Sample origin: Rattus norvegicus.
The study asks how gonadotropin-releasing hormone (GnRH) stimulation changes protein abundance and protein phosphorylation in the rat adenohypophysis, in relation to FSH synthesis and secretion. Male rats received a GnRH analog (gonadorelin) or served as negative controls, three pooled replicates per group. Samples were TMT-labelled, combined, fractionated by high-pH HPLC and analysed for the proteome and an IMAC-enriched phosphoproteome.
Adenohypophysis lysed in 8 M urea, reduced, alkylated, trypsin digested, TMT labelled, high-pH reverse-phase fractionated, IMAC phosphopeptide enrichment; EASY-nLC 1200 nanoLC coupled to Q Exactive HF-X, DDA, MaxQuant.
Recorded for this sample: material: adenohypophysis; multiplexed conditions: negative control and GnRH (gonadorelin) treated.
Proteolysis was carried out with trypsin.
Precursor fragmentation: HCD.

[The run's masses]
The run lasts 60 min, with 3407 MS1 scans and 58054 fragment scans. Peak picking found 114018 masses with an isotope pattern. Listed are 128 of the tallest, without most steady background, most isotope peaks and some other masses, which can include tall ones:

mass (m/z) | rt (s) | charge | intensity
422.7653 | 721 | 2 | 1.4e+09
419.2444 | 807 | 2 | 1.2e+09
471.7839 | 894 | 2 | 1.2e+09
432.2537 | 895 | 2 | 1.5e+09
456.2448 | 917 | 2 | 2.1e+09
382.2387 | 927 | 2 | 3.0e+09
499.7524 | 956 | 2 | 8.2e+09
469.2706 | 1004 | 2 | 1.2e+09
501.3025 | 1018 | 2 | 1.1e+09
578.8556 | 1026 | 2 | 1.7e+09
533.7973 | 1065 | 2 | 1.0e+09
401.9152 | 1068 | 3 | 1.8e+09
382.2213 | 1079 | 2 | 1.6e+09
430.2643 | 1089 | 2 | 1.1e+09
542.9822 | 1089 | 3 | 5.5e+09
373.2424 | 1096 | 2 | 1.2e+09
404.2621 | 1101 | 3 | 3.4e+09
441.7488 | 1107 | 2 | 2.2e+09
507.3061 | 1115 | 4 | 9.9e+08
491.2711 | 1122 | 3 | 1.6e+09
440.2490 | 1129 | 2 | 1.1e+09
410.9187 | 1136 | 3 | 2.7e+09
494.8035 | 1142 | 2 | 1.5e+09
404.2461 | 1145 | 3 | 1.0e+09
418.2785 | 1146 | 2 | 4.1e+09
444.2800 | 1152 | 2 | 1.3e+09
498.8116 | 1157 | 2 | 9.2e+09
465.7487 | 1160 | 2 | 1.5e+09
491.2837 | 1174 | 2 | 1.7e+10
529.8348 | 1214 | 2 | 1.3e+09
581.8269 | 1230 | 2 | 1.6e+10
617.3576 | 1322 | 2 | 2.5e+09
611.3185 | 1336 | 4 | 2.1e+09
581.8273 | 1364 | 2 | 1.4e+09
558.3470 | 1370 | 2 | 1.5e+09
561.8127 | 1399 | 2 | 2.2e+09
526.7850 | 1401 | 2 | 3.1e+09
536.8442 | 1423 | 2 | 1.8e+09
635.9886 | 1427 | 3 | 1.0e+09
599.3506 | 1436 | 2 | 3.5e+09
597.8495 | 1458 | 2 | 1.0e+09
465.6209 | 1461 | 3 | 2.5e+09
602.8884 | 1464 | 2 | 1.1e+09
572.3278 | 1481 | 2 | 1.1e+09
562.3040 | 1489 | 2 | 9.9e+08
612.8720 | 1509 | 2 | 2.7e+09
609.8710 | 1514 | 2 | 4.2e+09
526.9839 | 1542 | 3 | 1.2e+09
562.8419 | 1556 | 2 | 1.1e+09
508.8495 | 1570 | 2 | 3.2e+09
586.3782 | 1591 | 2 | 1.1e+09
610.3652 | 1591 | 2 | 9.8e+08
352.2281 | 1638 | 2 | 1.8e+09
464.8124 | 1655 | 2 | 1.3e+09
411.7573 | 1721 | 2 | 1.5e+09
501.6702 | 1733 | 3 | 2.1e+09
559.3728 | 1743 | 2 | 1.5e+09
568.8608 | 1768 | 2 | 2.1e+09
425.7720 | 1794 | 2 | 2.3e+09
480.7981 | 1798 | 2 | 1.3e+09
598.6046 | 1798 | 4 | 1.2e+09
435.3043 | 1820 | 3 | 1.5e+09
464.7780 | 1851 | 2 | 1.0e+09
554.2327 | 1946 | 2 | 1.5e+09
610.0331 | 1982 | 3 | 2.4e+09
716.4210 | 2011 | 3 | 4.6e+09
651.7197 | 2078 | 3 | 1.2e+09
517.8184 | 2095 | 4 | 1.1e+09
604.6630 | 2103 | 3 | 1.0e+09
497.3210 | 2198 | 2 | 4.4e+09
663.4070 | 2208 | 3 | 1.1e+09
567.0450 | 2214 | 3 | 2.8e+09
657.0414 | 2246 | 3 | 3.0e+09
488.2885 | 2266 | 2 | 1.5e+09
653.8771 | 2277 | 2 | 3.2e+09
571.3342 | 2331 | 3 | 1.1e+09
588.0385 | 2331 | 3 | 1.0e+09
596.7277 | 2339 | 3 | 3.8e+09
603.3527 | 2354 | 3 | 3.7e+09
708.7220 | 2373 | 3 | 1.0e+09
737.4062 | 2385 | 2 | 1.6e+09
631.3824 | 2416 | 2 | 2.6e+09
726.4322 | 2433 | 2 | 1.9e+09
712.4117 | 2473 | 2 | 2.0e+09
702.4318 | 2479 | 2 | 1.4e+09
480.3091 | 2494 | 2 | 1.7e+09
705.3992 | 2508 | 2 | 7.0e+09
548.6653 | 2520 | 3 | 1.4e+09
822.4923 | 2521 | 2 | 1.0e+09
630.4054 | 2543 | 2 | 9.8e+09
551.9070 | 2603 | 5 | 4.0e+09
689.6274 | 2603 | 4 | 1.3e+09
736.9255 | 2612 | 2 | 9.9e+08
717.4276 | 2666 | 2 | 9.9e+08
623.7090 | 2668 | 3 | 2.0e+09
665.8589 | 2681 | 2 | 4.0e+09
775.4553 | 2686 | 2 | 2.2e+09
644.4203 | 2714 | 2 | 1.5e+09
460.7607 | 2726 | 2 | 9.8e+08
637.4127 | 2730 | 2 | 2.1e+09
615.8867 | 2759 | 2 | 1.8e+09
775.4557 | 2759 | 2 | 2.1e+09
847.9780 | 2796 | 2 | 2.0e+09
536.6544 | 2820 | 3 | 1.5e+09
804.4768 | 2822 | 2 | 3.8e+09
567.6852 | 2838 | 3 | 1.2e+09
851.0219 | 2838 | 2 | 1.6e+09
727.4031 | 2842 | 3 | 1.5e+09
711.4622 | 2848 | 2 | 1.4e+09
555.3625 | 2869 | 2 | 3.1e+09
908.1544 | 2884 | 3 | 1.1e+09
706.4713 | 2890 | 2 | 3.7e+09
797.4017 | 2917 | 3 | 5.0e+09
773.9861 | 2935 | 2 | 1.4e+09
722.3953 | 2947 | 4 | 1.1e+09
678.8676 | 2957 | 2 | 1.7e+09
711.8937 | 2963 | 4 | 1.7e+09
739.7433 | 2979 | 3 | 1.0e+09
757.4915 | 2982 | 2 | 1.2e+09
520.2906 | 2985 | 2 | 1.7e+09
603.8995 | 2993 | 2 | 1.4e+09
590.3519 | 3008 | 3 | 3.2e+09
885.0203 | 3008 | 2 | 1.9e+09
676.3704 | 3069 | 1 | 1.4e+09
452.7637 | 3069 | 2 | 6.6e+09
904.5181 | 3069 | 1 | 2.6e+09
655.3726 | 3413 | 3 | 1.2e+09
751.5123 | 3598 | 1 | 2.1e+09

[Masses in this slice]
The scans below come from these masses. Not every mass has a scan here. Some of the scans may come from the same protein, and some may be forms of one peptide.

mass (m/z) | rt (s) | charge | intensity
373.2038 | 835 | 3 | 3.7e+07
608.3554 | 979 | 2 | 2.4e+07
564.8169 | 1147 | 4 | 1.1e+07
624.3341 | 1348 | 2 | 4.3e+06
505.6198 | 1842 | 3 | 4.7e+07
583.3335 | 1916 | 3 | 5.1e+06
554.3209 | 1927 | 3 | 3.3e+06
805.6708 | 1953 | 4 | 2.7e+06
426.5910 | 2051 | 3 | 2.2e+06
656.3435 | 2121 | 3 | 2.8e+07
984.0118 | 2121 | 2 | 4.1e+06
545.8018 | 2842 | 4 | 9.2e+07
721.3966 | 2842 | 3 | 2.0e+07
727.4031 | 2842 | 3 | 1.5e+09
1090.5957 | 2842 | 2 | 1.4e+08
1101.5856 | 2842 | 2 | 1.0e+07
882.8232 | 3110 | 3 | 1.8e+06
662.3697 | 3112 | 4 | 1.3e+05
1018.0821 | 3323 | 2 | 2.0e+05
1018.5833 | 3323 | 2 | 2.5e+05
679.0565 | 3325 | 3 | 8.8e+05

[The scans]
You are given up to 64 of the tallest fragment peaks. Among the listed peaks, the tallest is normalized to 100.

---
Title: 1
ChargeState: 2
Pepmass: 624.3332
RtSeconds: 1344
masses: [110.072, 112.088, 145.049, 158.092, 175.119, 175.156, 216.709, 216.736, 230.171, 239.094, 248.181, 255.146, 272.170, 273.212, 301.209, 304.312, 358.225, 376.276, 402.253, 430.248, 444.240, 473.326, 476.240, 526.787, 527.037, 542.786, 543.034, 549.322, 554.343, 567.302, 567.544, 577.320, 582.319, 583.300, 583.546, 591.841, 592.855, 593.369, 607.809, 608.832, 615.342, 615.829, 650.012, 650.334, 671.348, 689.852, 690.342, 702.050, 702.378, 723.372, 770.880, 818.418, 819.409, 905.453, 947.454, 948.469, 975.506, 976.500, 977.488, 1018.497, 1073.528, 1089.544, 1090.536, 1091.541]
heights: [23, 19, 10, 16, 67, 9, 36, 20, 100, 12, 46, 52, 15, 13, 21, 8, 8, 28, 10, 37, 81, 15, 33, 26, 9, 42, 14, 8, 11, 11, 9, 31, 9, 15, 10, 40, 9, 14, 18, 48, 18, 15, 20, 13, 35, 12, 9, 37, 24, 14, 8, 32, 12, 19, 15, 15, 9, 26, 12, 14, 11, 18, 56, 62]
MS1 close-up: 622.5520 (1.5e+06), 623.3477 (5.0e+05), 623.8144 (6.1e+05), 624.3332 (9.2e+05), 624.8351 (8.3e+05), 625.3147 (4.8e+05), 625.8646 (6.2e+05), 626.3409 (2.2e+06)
Call: [TMT6plex]-AEFPSGSAPR [firm, 99%]
Protein: Protocadherin gamma-C3 (Pcdhgc3, I6LBX8)
Identified fragments: {"230.171": "tag ion", "175.119": "y1", "255.146": "y2-17", "430.248": "b2", "671.348": "y7", "818.418": "b6", "577.320": "b3", "976.500": "b8", "301.209": "b1", "112.088": "imm. R-17", "905.453": "b7", "158.092": "y1-17", "272.170": "y2", "947.454": "y9", "615.829": "parent-17(2+)", "273.212": "a1", "1073.528": "b9", "402.253": "a2", "549.322": "a3"}

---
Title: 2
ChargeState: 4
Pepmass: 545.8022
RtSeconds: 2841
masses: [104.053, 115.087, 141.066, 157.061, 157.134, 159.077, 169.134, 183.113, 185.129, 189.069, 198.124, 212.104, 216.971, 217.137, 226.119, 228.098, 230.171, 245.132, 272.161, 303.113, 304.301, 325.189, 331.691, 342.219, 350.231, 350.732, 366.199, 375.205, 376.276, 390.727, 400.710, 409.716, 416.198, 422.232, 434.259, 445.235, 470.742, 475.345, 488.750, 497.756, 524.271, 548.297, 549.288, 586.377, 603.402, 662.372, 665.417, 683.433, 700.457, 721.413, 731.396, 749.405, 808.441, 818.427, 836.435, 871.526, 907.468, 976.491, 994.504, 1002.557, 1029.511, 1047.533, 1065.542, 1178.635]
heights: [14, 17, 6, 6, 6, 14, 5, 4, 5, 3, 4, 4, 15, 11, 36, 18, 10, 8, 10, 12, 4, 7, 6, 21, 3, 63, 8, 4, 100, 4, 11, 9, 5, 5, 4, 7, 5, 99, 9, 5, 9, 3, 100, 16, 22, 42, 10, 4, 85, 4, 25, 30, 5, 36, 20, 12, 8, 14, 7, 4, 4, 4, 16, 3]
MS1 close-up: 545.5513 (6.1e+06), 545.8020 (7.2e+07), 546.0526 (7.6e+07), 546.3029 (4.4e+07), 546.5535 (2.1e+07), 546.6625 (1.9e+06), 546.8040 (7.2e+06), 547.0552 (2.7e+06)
Call: [TMT6plex]-FGDLSSASAIMGNPQVK[TMT6plex] [firm, 99%]
Protein: Hemoglobin subunit beta-2 (P11517) (or a close relative)
Identified fragments: {"376.276": "y1", "549.288": "b3", "475.345": "y2", "700.457": "y4", "350.732": "y4(2+)", "662.372": "b4", "818.427": "b6-18", "226.119": "int PQ", "749.405": "b5", "731.396": "b5-18", "603.402": "y3", "342.219": "y4-17(2+)", "836.435": "b6", "586.377": "y3-17", "1065.542": "b9", "104.053": "imm. M", "976.491": "b8-18", "159.077": "int SA", "303.113": "int MGN", "871.526": "y6", "217.137": "int IM-28", "230.171": "tag ion", "272.161": "int SAI", "907.468": "b7", "245.132": "int IM", "994.504": "b8", "325.189": "int PQV", "157.134": "int AI-28", "141.066": "int SA-18", "416.198": "int IMGN", "808.441": "a6", "185.129": "int AI", "721.413": "a5", "212.104": "int NP", "198.124": "int PQ-28", "1002.557": "y7", "1047.533": "b9-18", "683.433": "y4-17", "434.259": "b2", "189.069": "int MG", "1178.635": "b10"}

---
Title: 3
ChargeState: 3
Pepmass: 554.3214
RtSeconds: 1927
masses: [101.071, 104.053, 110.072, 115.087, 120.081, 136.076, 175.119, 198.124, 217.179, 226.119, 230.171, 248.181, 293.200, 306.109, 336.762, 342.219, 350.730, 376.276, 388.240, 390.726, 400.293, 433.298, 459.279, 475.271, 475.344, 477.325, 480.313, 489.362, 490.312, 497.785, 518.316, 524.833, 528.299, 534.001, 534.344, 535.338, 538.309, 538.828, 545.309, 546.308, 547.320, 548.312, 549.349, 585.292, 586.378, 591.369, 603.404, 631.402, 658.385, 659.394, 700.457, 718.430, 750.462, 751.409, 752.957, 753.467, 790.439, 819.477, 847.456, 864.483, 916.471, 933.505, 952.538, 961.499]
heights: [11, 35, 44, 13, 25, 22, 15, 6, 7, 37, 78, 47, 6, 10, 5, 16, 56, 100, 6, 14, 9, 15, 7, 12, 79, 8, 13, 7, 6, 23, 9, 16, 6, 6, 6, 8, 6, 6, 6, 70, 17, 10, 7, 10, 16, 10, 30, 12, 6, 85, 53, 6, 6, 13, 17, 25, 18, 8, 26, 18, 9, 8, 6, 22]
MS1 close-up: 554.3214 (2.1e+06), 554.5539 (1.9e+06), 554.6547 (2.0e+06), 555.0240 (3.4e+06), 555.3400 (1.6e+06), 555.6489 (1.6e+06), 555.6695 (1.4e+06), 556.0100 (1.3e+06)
Against scan 2, this peptide measures about 519.24 Da lighter. Shared peaks include that scan's y1, y2, y3, y4 and y4(2+). Moved by the same mass: scan 2's b7 to 388.240 (b2 here), b8 to 475.271 (b3 here), b9 to 546.308 (b4 here), b10 to 659.394 (b5 here).
Call: [TMT6plex]-SASAIMGNPQVK[TMT6plex] [firm, 99%]
Protein: Hemoglobin subunit beta-2 (P11517) (or a close relative)
Identified fragments: {"376.276": "y1", "659.394": "b5", "475.344": "y2", "230.171": "tag ion", "546.308": "b4", "350.730": "y4(2+)", "700.457": "y4", "226.119": "int PQ", "104.053": "imm. M", "603.404": "y3", "847.456": "b7", "961.499": "b8", "790.439": "b6", "342.219": "y4-17(2+)", "586.378": "y3-17", "475.271": "b3", "631.402": "a5", "101.071": "imm. Q", "548.312": "parent-18(3+)", "518.316": "a4", "933.505": "a8", "528.299": "b4-18", "198.124": "int PQ-28", "388.240": "b2"}

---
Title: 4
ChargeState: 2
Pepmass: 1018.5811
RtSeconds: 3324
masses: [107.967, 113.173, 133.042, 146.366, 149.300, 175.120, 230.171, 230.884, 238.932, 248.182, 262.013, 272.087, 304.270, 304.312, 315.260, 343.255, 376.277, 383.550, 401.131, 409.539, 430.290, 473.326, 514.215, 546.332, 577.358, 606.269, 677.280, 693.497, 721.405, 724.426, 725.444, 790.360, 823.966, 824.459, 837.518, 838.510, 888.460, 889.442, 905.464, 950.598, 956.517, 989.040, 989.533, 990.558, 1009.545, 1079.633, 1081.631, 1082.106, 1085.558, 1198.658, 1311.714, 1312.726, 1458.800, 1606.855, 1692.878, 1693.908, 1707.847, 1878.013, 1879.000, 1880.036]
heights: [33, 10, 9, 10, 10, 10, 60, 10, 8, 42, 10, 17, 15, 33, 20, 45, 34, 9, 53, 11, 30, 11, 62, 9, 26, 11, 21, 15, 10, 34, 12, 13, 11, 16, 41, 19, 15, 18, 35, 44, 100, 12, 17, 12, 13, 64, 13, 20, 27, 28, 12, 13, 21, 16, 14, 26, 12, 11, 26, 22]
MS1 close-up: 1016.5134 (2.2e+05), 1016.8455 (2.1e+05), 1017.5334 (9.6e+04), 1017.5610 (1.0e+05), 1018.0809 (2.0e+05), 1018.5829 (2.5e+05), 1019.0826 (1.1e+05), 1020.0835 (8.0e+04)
Call: [TMT6plex]-LSFFLLEPGAETGLVGR with an M+1 precursor [firm, 99%]
Protein: Protocadherin gamma-C3 (Pcdhgc3, I6LBX8)
Identified fragments: {"956.517": "y10", "1079.633": "b7", "230.171": "tag ion", "343.255": "b1", "950.598": "b6", "837.518": "b5", "724.426": "b4", "430.290": "b2", "1198.658": "y12", "1085.558": "y11", "577.358": "b3", "1458.800": "y14", "315.260": "a1", "1692.878": "y16", "1312.726": "y13+i", "1009.545": "parent-17(2+)", "1311.714": "y13", "175.120": "y1"}

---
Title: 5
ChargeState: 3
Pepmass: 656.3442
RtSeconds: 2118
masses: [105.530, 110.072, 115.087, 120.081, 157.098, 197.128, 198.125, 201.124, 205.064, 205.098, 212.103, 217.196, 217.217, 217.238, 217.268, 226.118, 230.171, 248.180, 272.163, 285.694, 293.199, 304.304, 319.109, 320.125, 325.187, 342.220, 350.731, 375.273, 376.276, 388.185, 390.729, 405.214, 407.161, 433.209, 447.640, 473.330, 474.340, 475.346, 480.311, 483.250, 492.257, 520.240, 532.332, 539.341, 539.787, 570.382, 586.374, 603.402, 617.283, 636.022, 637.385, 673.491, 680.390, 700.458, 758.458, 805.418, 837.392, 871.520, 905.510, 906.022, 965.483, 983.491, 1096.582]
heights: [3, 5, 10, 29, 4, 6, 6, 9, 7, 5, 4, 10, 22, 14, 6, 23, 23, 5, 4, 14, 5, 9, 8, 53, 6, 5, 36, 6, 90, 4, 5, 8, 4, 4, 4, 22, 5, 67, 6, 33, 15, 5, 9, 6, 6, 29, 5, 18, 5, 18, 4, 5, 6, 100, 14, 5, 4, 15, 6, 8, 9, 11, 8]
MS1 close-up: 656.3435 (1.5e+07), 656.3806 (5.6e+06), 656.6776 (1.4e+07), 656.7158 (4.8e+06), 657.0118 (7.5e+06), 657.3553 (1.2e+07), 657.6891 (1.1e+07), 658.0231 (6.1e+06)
Against scan 2, this peptide measures about 213.17 Da lighter. The peaks in common include scan 2's y1, y2, y3, y4, y4(2+) and y6.
Call: FGDLSSASAIM[Oxidation]GNPQVK[TMT6plex] [firm, 99%]
Protein: Hemoglobin subunit beta-2 (P11517) (or a close relative)
Identified fragments: {"700.458": "y4", "376.276": "y1", "475.346": "y2", "320.125": "b3", "350.731": "y4(2+)", "120.081": "imm. F", "226.118": "int PQ", "230.171": "tag ion", "603.402": "y3", "871.520": "y6", "201.124": "int LS", "405.214": "a4", "319.109": "int M[Oxidation]GN", "205.064": "int M[Oxidation]G", "325.187": "int PQV", "198.125": "int PQ-28", "342.220": "y4-17(2+)", "586.374": "y3-17", "205.098": "b2", "520.240": "b5", "272.163": "int SAI", "433.209": "b4", "212.103": "int NP"}

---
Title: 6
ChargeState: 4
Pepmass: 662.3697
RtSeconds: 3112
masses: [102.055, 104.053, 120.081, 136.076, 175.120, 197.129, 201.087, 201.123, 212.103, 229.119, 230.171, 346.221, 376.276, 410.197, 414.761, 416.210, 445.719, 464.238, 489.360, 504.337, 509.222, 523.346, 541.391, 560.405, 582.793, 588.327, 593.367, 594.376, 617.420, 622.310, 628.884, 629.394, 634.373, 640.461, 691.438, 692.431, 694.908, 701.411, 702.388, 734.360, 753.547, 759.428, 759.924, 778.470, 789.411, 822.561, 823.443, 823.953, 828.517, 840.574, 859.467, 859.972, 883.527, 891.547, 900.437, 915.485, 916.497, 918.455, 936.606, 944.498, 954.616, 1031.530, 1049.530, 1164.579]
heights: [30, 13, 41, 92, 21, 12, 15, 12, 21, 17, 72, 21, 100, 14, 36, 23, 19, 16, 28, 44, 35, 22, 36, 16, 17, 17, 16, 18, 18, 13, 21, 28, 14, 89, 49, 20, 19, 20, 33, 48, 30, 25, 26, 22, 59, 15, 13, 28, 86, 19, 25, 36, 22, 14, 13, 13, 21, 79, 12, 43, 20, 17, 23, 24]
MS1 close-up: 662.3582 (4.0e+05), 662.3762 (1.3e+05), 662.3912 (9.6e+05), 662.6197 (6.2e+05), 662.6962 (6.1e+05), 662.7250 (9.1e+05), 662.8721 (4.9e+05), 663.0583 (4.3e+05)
Call: [TMT6plex]-EIM[Oxidation]DPLYGIAEVEIPNIQK[TMT6plex] [good, 90%]
Protein: Rho GTPase-activating protein 17 (Arhgap17, Q99N37)
Identified fragments: {"376.276": "y1", "136.076": "imm. Y", "828.517": "y5", "230.171": "tag ion", "734.360": "b4", "504.337": "y2", "944.498": "b6", "414.761": "y5(2+)", "102.055": "imm. E", "1164.579": "b8", "916.497": "a6", "617.420": "y3", "104.053": "imm. M"}
Probably mixed in: [TMT6plex]-LVVVISNIESGEVLER [z=3] - y1 175.120, b3 541.391, b4 640.461, b5 753.547, y7 789.411, b6 840.574, y8 918.455, b7 954.616

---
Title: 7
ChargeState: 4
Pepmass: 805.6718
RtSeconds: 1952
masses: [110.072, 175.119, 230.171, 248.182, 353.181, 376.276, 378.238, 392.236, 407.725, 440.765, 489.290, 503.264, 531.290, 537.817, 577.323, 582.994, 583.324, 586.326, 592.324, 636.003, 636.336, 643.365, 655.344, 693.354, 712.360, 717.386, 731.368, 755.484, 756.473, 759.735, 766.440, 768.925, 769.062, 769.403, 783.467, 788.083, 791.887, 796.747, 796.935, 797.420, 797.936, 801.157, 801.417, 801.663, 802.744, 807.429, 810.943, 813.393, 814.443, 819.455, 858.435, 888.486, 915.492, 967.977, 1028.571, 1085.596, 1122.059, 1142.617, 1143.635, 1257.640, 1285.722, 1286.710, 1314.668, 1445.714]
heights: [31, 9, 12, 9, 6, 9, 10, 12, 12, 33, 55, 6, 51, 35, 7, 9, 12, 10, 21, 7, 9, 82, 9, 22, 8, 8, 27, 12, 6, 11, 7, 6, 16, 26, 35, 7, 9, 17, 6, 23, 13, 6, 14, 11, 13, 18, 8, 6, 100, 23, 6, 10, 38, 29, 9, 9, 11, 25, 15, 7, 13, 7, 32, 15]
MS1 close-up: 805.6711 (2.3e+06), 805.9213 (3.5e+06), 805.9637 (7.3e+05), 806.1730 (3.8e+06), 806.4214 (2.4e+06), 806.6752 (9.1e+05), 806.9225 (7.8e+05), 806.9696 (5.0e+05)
Call: [TMT6plex]-NRPSVPPPPNPPGTHMGDGGLTPSVPTASR [firm, 99%]
Protein: Rho GTPase-activating protein 17 (Arhgap17, Q99N37)
Identified fragments: {"814.443": "y8", "643.365": "b10(2+)", "489.290": "b7(2+)", "531.290": "y5", "915.492": "y9", "783.467": "b5", "537.817": "b8(2+)", "440.765": "b6(2+)", "1314.668": "y14", "110.072": "imm. H", "967.977": "y20(2+)", "731.368": "b20(3+)", "769.403": "b21(3+)+i", "1142.617": "y12", "797.420": "y8-17", "819.455": "b14(2+)", "693.354": "b18(3+)", "592.324": "b15(3+)", "769.062": "b21(3+)", "1445.714": "y15", "801.417": "parent-17(4+)", "1285.722": "b10", "802.744": "b22(3+)", "392.236": "b5(2+)", "230.171": "tag ion", "407.725": "y8(2+)", "801.663": "parent-17(4+)+i", "1122.059": "y23(2+)", "175.119": "y1", "1028.571": "y10", "636.336": "b16(3+)+i", "1085.596": "y11", "791.887": "y16(2+)", "810.943": "b14-17(2+)", "717.386": "y7", "712.360": "b19(3+)", "766.440": "b5-17", "1257.640": "y13", "636.003": "b16(3+)", "353.181": "int PPGT", "503.264": "int PPPPN", "768.925": "b13(2+)"}

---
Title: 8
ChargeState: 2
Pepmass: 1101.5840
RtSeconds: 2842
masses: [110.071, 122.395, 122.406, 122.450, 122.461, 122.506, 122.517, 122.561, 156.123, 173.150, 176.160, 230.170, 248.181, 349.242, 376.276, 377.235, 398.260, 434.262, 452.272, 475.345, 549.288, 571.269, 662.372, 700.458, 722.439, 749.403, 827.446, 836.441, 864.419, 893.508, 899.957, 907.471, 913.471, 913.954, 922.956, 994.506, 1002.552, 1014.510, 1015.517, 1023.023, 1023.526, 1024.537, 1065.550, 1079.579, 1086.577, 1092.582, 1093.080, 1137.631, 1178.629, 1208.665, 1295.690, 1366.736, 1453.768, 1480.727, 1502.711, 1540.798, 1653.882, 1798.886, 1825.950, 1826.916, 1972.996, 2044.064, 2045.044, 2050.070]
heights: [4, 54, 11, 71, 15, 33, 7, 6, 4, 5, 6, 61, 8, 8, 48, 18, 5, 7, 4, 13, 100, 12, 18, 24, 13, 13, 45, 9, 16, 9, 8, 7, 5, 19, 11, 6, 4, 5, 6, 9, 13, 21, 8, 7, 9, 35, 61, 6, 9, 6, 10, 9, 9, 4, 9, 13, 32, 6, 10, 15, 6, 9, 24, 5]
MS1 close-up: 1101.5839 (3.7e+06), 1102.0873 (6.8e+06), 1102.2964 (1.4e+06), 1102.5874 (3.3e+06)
Call: unassigned

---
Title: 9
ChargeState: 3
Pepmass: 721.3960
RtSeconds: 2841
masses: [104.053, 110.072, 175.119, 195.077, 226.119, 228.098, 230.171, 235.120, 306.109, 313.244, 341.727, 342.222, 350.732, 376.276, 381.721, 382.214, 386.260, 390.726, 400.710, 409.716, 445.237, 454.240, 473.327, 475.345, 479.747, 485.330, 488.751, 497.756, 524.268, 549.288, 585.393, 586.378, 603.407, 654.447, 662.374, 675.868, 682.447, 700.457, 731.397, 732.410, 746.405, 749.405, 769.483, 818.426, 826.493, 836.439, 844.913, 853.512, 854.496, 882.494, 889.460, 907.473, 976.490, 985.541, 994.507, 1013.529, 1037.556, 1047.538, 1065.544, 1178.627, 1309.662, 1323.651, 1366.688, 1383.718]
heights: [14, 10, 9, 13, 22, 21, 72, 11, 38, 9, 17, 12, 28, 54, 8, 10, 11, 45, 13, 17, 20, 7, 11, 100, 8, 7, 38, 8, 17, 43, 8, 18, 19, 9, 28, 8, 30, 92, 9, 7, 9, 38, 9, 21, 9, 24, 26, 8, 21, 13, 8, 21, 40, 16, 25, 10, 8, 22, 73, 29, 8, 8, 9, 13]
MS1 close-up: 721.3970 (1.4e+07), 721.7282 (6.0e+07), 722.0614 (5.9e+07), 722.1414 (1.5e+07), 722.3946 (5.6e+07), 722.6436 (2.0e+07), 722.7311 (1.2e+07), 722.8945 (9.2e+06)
Call: no reliable match

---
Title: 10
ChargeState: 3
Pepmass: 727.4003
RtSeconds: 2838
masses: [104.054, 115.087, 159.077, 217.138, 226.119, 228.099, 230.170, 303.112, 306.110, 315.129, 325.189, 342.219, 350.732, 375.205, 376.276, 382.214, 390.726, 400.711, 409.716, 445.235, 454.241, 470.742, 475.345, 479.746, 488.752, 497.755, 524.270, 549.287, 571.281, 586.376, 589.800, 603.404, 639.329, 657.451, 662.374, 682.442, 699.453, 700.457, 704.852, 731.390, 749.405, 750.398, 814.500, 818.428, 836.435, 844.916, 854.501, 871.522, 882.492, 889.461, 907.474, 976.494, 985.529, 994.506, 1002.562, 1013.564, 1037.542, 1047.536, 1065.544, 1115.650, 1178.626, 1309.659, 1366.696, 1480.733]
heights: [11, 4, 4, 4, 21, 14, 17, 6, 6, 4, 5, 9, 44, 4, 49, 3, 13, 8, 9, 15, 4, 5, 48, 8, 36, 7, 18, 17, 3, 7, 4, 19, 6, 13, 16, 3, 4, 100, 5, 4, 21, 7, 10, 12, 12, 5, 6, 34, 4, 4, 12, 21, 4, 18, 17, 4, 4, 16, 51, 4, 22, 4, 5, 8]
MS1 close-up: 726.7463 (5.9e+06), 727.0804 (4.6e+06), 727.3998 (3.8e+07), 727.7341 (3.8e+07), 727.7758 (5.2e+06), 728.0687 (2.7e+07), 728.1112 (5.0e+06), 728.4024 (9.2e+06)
The same neutral mass as scan 2, at another charge and at about the same time. The peaks in common include scan 2's b10, y1, y2, y3, y4, y4(2+), y6 and y7.
Call: [TMT6plex]-FGDLSSASAIMGNPQVK[TMT6plex] [firm, 99%]
Protein: Hemoglobin subunit beta-2 (P11517) (or a close relative)
Identified fragments: {"700.457": "y4", "1065.544": "b9", "376.276": "y1", "475.345": "y2", "350.732": "y4(2+)", "871.522": "y6", "1178.626": "b10", "749.405": "b5", "976.494": "b8-18", "226.119": "int PQ", "603.404": "y3", "994.506": "b8", "549.287": "b3", "1002.562": "y7", "230.170": "tag ion", "662.374": "b4", "1047.536": "b9-18", "907.474": "b7", "818.428": "b6-18", "836.435": "b6", "104.054": "imm. M", "814.500": "y5", "342.219": "y4-17(2+)", "1480.733": "b13", "586.376": "y3-17", "854.501": "y6-17", "303.112": "int MGN", "1366.696": "b12", "325.189": "int PQV", "731.390": "b5-18", "159.077": "int SA", "1115.650": "y8", "985.529": "y7-17", "1309.659": "b11", "889.461": "b7-18", "1037.542": "a9", "682.442": "y4-18"}

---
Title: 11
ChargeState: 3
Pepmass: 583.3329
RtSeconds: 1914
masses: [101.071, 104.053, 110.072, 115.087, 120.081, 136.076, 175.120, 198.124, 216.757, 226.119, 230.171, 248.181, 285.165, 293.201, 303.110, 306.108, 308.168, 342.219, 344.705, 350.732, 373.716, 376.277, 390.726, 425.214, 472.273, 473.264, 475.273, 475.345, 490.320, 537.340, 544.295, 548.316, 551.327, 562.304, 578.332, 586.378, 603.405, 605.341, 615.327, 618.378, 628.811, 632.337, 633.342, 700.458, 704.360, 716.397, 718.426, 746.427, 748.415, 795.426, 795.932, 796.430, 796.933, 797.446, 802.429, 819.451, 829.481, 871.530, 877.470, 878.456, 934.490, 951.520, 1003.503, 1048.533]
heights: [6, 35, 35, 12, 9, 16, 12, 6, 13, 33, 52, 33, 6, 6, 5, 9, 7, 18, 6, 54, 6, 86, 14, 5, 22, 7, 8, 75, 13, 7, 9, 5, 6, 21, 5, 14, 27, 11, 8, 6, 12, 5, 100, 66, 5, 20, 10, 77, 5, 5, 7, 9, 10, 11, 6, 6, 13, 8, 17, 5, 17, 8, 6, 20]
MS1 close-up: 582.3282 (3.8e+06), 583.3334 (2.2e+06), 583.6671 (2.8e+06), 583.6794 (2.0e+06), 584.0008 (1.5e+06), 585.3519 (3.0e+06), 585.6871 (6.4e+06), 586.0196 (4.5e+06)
Against scan 3, the neutral mass is about 87.03 Da heavier. Recurring here: that scan's y1, y2, y3, y4 and y4(2+). Moved by the same mass: scan 3's b2 to 475.273 (b3 here), b3 to 562.304 (b4 here), b4 to 633.342 (b5 here), b5 to 746.427 (b6 here), b6 to 877.470 (b7 here).
Call: [TMT6plex]-SSASAIMGNPQVK[TMT6plex] [firm, 99%]
Protein: Hemoglobin subunit beta-2 (P11517) (or a close relative)
Identified fragments: {"633.342": "b5", "376.277": "y1", "746.427": "b6", "475.345": "y2", "700.458": "y4", "350.732": "y4(2+)", "230.171": "tag ion", "104.053": "imm. M", "226.119": "int PQ", "603.405": "y3", "562.304": "b4", "716.397": "y12(2+)", "1048.533": "b9", "342.219": "y4-17(2+)", "934.490": "b8", "877.470": "b7", "586.378": "y3-17", "544.295": "b4-18", "871.530": "y6", "475.273": "b3", "615.327": "b5-18", "101.071": "imm. Q", "198.124": "int PQ-28"}

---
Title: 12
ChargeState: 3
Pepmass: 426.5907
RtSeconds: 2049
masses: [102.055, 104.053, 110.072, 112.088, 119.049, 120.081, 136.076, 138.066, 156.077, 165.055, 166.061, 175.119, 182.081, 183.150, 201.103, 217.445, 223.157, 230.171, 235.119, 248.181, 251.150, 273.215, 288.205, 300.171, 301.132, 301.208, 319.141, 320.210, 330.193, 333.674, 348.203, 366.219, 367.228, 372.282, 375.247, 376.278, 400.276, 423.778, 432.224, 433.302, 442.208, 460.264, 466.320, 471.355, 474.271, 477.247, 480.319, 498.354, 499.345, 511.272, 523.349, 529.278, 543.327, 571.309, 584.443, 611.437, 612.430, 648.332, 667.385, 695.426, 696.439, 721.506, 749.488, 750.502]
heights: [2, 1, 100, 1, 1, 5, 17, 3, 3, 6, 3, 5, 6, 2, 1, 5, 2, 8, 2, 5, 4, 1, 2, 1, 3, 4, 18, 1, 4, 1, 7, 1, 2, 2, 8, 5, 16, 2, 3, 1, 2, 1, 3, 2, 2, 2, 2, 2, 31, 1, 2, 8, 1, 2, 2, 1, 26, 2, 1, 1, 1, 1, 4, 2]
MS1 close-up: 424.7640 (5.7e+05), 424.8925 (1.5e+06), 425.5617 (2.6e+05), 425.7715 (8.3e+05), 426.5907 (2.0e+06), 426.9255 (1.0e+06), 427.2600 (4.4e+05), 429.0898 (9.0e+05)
Call: [TMT6plex]-AVVLHPLHY [firm, 99%]
Protein: Pleiotropic regulator 1 (Plrg1, Q9WUC8)
Identified fragments: {"110.072": "imm. H", "499.345": "b3", "612.430": "b4", "319.141": "y2", "136.076": "imm. Y", "400.276": "b2", "375.247": "b5(2+)", "230.171": "tag ion", "529.278": "y4", "348.203": "int LHP", "182.081": "y1", "301.208": "b1", "251.150": "int LH", "749.488": "b5", "432.224": "y3", "301.132": "y2-18", "480.319": "b7(2+)", "235.119": "int HP", "372.282": "a2", "471.355": "a3", "223.157": "int LH-28", "423.778": "b6(2+)", "273.215": "a1", "333.674": "y5(2+)"}

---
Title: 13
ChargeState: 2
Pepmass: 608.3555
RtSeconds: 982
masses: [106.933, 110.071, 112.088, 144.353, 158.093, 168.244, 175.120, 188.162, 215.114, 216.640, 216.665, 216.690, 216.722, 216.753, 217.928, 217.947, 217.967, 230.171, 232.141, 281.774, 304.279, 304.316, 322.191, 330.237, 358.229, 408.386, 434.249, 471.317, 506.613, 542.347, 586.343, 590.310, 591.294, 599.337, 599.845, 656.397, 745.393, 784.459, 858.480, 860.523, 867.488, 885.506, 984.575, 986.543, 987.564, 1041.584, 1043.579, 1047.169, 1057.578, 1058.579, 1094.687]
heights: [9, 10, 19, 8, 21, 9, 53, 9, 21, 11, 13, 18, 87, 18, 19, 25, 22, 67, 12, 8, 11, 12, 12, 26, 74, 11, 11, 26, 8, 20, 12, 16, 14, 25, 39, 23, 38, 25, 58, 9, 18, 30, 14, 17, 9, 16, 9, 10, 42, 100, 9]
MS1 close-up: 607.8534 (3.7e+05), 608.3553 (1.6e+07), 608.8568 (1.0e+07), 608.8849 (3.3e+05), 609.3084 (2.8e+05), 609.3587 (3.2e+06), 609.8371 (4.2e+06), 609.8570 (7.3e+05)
Call: [TMT6plex]-QLANQTVGR [firm, 99%]
Protein: Rho GTPase-activating protein 17 (Arhgap17, Q99N37) (or a close relative)
Identified fragments: {"358.229": "b1", "230.171": "tag ion", "858.480": "y8", "175.120": "y1", "599.845": "parent-17(2+)", "745.393": "y7", "885.506": "b6", "471.317": "b2", "330.237": "a1", "784.459": "b5", "656.397": "b4", "158.093": "y1-17", "215.114": "y2-17", "542.347": "b3", "112.088": "imm. R-17", "867.488": "b6-18", "1041.584": "b8", "984.575": "b7", "232.141": "y2"}

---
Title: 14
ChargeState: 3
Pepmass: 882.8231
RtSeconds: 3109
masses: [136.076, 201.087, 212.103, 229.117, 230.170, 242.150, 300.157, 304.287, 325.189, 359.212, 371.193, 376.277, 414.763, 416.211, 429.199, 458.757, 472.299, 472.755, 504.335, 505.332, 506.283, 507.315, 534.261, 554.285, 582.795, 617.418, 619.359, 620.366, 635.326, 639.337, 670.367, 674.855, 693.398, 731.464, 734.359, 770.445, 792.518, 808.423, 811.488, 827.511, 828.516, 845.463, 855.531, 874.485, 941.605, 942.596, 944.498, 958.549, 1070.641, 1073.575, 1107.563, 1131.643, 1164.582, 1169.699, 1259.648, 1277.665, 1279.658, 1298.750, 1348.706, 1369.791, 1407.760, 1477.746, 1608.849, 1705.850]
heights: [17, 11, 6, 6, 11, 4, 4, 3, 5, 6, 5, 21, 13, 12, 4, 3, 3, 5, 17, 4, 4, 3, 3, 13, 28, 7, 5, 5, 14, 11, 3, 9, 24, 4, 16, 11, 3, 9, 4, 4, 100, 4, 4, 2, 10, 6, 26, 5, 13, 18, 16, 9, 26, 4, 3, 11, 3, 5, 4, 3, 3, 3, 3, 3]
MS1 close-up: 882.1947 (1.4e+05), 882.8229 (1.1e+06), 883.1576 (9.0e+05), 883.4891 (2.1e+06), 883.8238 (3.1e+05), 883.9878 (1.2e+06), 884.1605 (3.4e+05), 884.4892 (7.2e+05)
The same neutral mass as scan 6, at another charge and at about the same time. Shared peaks include that scan's b4, b6, b8, y1, y2, y3, y5 and y5(2+).
Call: [TMT6plex]-EIM[Oxidation]DPLYGIAEVEIPNIQK[TMT6plex] [firm, 99%]
Protein: Rho GTPase-activating protein 17 (Arhgap17, Q99N37)
Identified fragments: {"828.516": "y5", "944.498": "b6", "1164.582": "b8", "376.277": "y1", "504.335": "y2", "136.076": "imm. Y", "1107.563": "b7", "734.359": "b4", "1070.641": "y7", "414.763": "y5(2+)", "1277.665": "b9", "770.445": "y12(2+)", "230.170": "tag ion", "201.087": "int AE", "941.605": "y6", "617.418": "y3", "212.103": "int PN", "229.117": "int EV", "359.212": "b1", "371.193": "int GIAE", "1298.750": "y9", "325.189": "int IPN", "1348.706": "b10", "731.464": "y4", "1169.699": "y8", "811.488": "y5-17", "300.157": "int AEV", "242.150": "int IQ", "429.199": "int AEVE", "1477.746": "b11", "1705.850": "b13", "472.299": "b2", "1259.648": "b9-18", "1369.791": "y10"}

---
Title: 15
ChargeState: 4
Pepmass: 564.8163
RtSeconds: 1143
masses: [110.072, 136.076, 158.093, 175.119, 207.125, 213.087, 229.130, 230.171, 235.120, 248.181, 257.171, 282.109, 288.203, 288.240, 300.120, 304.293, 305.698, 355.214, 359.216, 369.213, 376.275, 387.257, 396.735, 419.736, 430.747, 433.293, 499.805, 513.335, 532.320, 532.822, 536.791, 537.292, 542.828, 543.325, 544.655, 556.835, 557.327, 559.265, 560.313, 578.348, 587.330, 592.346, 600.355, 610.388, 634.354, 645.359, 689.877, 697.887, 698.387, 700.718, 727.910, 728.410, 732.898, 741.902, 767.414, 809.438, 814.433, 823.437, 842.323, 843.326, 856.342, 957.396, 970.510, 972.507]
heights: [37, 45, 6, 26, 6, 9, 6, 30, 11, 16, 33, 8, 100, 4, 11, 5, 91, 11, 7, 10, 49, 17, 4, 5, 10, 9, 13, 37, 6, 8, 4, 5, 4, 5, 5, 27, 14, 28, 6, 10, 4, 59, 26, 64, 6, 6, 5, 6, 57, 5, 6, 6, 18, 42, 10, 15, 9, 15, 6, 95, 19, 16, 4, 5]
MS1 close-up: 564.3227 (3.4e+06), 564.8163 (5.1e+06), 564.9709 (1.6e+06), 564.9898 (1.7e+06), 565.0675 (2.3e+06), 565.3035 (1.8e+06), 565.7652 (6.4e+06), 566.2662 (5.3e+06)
Call: [TMT6plex]-EK[TMT6plex]GPQNAPDSYPHK[TMT6plex] with an M+1 precursor [firm, 99%]
Protein: Pleiotropic regulator 1 (Plrg1, Q9WUC8)
Identified fragments: {"305.698": "y3(2+)", "610.388": "y3", "592.346": "b7(2+)", "698.387": "b9(2+)", "376.275": "y1", "136.076": "imm. Y", "741.902": "b10(2+)", "110.072": "imm. H", "513.335": "y2", "257.171": "y2(2+)", "230.171": "tag ion", "556.835": "b6(2+)", "732.898": "b10-18(2+)", "823.437": "b11(2+)", "499.805": "b5(2+)", "235.120": "int PH", "300.120": "int PDS", "430.747": "y5(2+)", "213.087": "int PD", "814.433": "b11-18(2+)", "282.109": "int PDS-18", "359.216": "b1", "560.313": "parent-17(4+)", "207.125": "int PH-28", "689.877": "b9-17(2+)", "537.292": "y7(2+)+i", "536.791": "y7(2+)"}

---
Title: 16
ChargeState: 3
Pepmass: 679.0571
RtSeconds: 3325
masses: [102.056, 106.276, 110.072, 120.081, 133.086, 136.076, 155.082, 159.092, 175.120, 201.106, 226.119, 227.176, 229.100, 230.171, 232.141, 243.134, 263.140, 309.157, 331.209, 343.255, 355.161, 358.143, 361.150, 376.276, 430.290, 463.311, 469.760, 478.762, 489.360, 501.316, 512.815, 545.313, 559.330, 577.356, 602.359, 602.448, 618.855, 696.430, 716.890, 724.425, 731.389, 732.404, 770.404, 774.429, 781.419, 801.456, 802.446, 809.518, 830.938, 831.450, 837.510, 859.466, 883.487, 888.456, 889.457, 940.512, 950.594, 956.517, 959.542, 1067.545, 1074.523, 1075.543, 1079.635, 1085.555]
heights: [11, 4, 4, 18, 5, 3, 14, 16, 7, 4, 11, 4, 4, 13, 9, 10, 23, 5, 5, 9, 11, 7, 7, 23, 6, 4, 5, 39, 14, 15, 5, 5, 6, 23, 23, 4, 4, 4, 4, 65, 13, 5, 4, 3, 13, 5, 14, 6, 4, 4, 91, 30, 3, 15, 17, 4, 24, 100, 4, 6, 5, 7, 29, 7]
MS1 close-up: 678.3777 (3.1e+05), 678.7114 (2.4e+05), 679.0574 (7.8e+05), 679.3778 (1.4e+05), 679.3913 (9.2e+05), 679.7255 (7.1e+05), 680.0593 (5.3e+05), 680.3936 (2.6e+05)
Call: [TMT6plex]-LSFFLLEPGAETGLVGR [firm, 99%]
Protein: Protocadherin gamma-C3 (Pcdhgc3, I6LBX8)
Identified fragments: {"956.517": "y10", "837.510": "b5", "724.425": "b4", "478.762": "y10(2+)", "859.466": "y9", "1079.635": "b7", "950.594": "b6", "577.356": "b3", "602.359": "y6", "120.081": "imm. F", "501.316": "y5", "155.082": "int PG", "802.446": "y8", "230.171": "tag ion", "102.056": "imm. E", "226.119": "int PGA", "355.161": "int EPGA", "243.134": "int LE", "232.141": "y2", "343.255": "b1", "1085.555": "y11", "175.120": "y1", "1067.545": "y11-18", "809.518": "a5", "430.290": "b2", "469.760": "y10-18(2+)", "331.209": "y3", "696.430": "a4", "227.176": "int LL"}

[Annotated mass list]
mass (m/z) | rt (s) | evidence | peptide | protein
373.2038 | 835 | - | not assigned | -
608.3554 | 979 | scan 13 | [TMT6plex]-QLANQTVGR | Arhgap17 (or a close relative)
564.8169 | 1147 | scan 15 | [TMT6plex]-EK[TMT6plex]GPQNAPDSYPHK[TMT6plex] with an M+1 precursor | Plrg1
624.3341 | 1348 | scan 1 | [TMT6plex]-AEFPSGSAPR | Pcdhgc3
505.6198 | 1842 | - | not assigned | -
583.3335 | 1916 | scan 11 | [TMT6plex]-SSASAIMGNPQVK[TMT6plex] | Hemoglobin subunit beta-2 (P11517) (or a close relative)
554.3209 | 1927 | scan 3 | [TMT6plex]-SASAIMGNPQVK[TMT6plex] | Hemoglobin subunit beta-2 (P11517) (or a close relative)
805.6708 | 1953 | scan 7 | [TMT6plex]-NRPSVPPPPNPPGTHMGDGGLTPSVPTASR | Arhgap17
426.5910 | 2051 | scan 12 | [TMT6plex]-AVVLHPLHY | Plrg1
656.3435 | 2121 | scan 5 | FGDLSSASAIM[Oxidation]GNPQVK[TMT6plex] | Hemoglobin subunit beta-2 (P11517) (or a close relative)
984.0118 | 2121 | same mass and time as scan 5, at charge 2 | FGDLSSASAIM[Oxidation]GNPQVK[TMT6plex] | Hemoglobin subunit beta-2 (P11517) (or a close relative)
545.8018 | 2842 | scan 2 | [TMT6plex]-FGDLSSASAIMGNPQVK[TMT6plex] | Hemoglobin subunit beta-2 (P11517) (or a close relative)
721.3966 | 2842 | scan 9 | not assigned | -
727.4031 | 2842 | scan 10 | [TMT6plex]-FGDLSSASAIMGNPQVK[TMT6plex] | Hemoglobin subunit beta-2 (P11517) (or a close relative)
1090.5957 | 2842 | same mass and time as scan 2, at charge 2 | [TMT6plex]-FGDLSSASAIMGNPQVK[TMT6plex] | Hemoglobin subunit beta-2 (P11517) (or a close relative)
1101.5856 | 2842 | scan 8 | not assigned | -
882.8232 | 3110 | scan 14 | [TMT6plex]-EIM[Oxidation]DPLYGIAEVEIPNIQK[TMT6plex] | Arhgap17
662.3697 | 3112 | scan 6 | [TMT6plex]-EIM[Oxidation]DPLYGIAEVEIPNIQK[TMT6plex] | Arhgap17
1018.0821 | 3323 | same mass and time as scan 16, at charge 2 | [TMT6plex]-LSFFLLEPGAETGLVGR | Pcdhgc3
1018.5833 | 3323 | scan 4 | [TMT6plex]-LSFFLLEPGAETGLVGR with an M+1 precursor | Pcdhgc3
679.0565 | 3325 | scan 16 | [TMT6plex]-LSFFLLEPGAETGLVGR | Pcdhgc3

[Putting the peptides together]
- Scans 1, 4 and 16: 2 peptides of Protocadherin gamma-C3 (Pcdhgc3, I6LBX8). These scans cover residues 492-508 and 675-684 of its 934 residues.
- Scans 2, 3, 5, 10 and 11: 3 peptides of Hemoglobin subunit beta-2 (P11517). These scans cover residues 46-62 of its 147 residues.
- Scans 6, 7, 13 and 14: 3 peptides of Rho GTPase-activating protein 17 (Arhgap17, Q99N37). These scans cover residues 10-18, 118-136 and 783-812 of its 858 residues. 1 of the peptides could also come from a close relative.
- Scans 12 and 15: 2 peptides of Pleiotropic regulator 1 (Plrg1, Q9WUC8). These scans cover residues 67-80 and 377-385 of its 514 residues.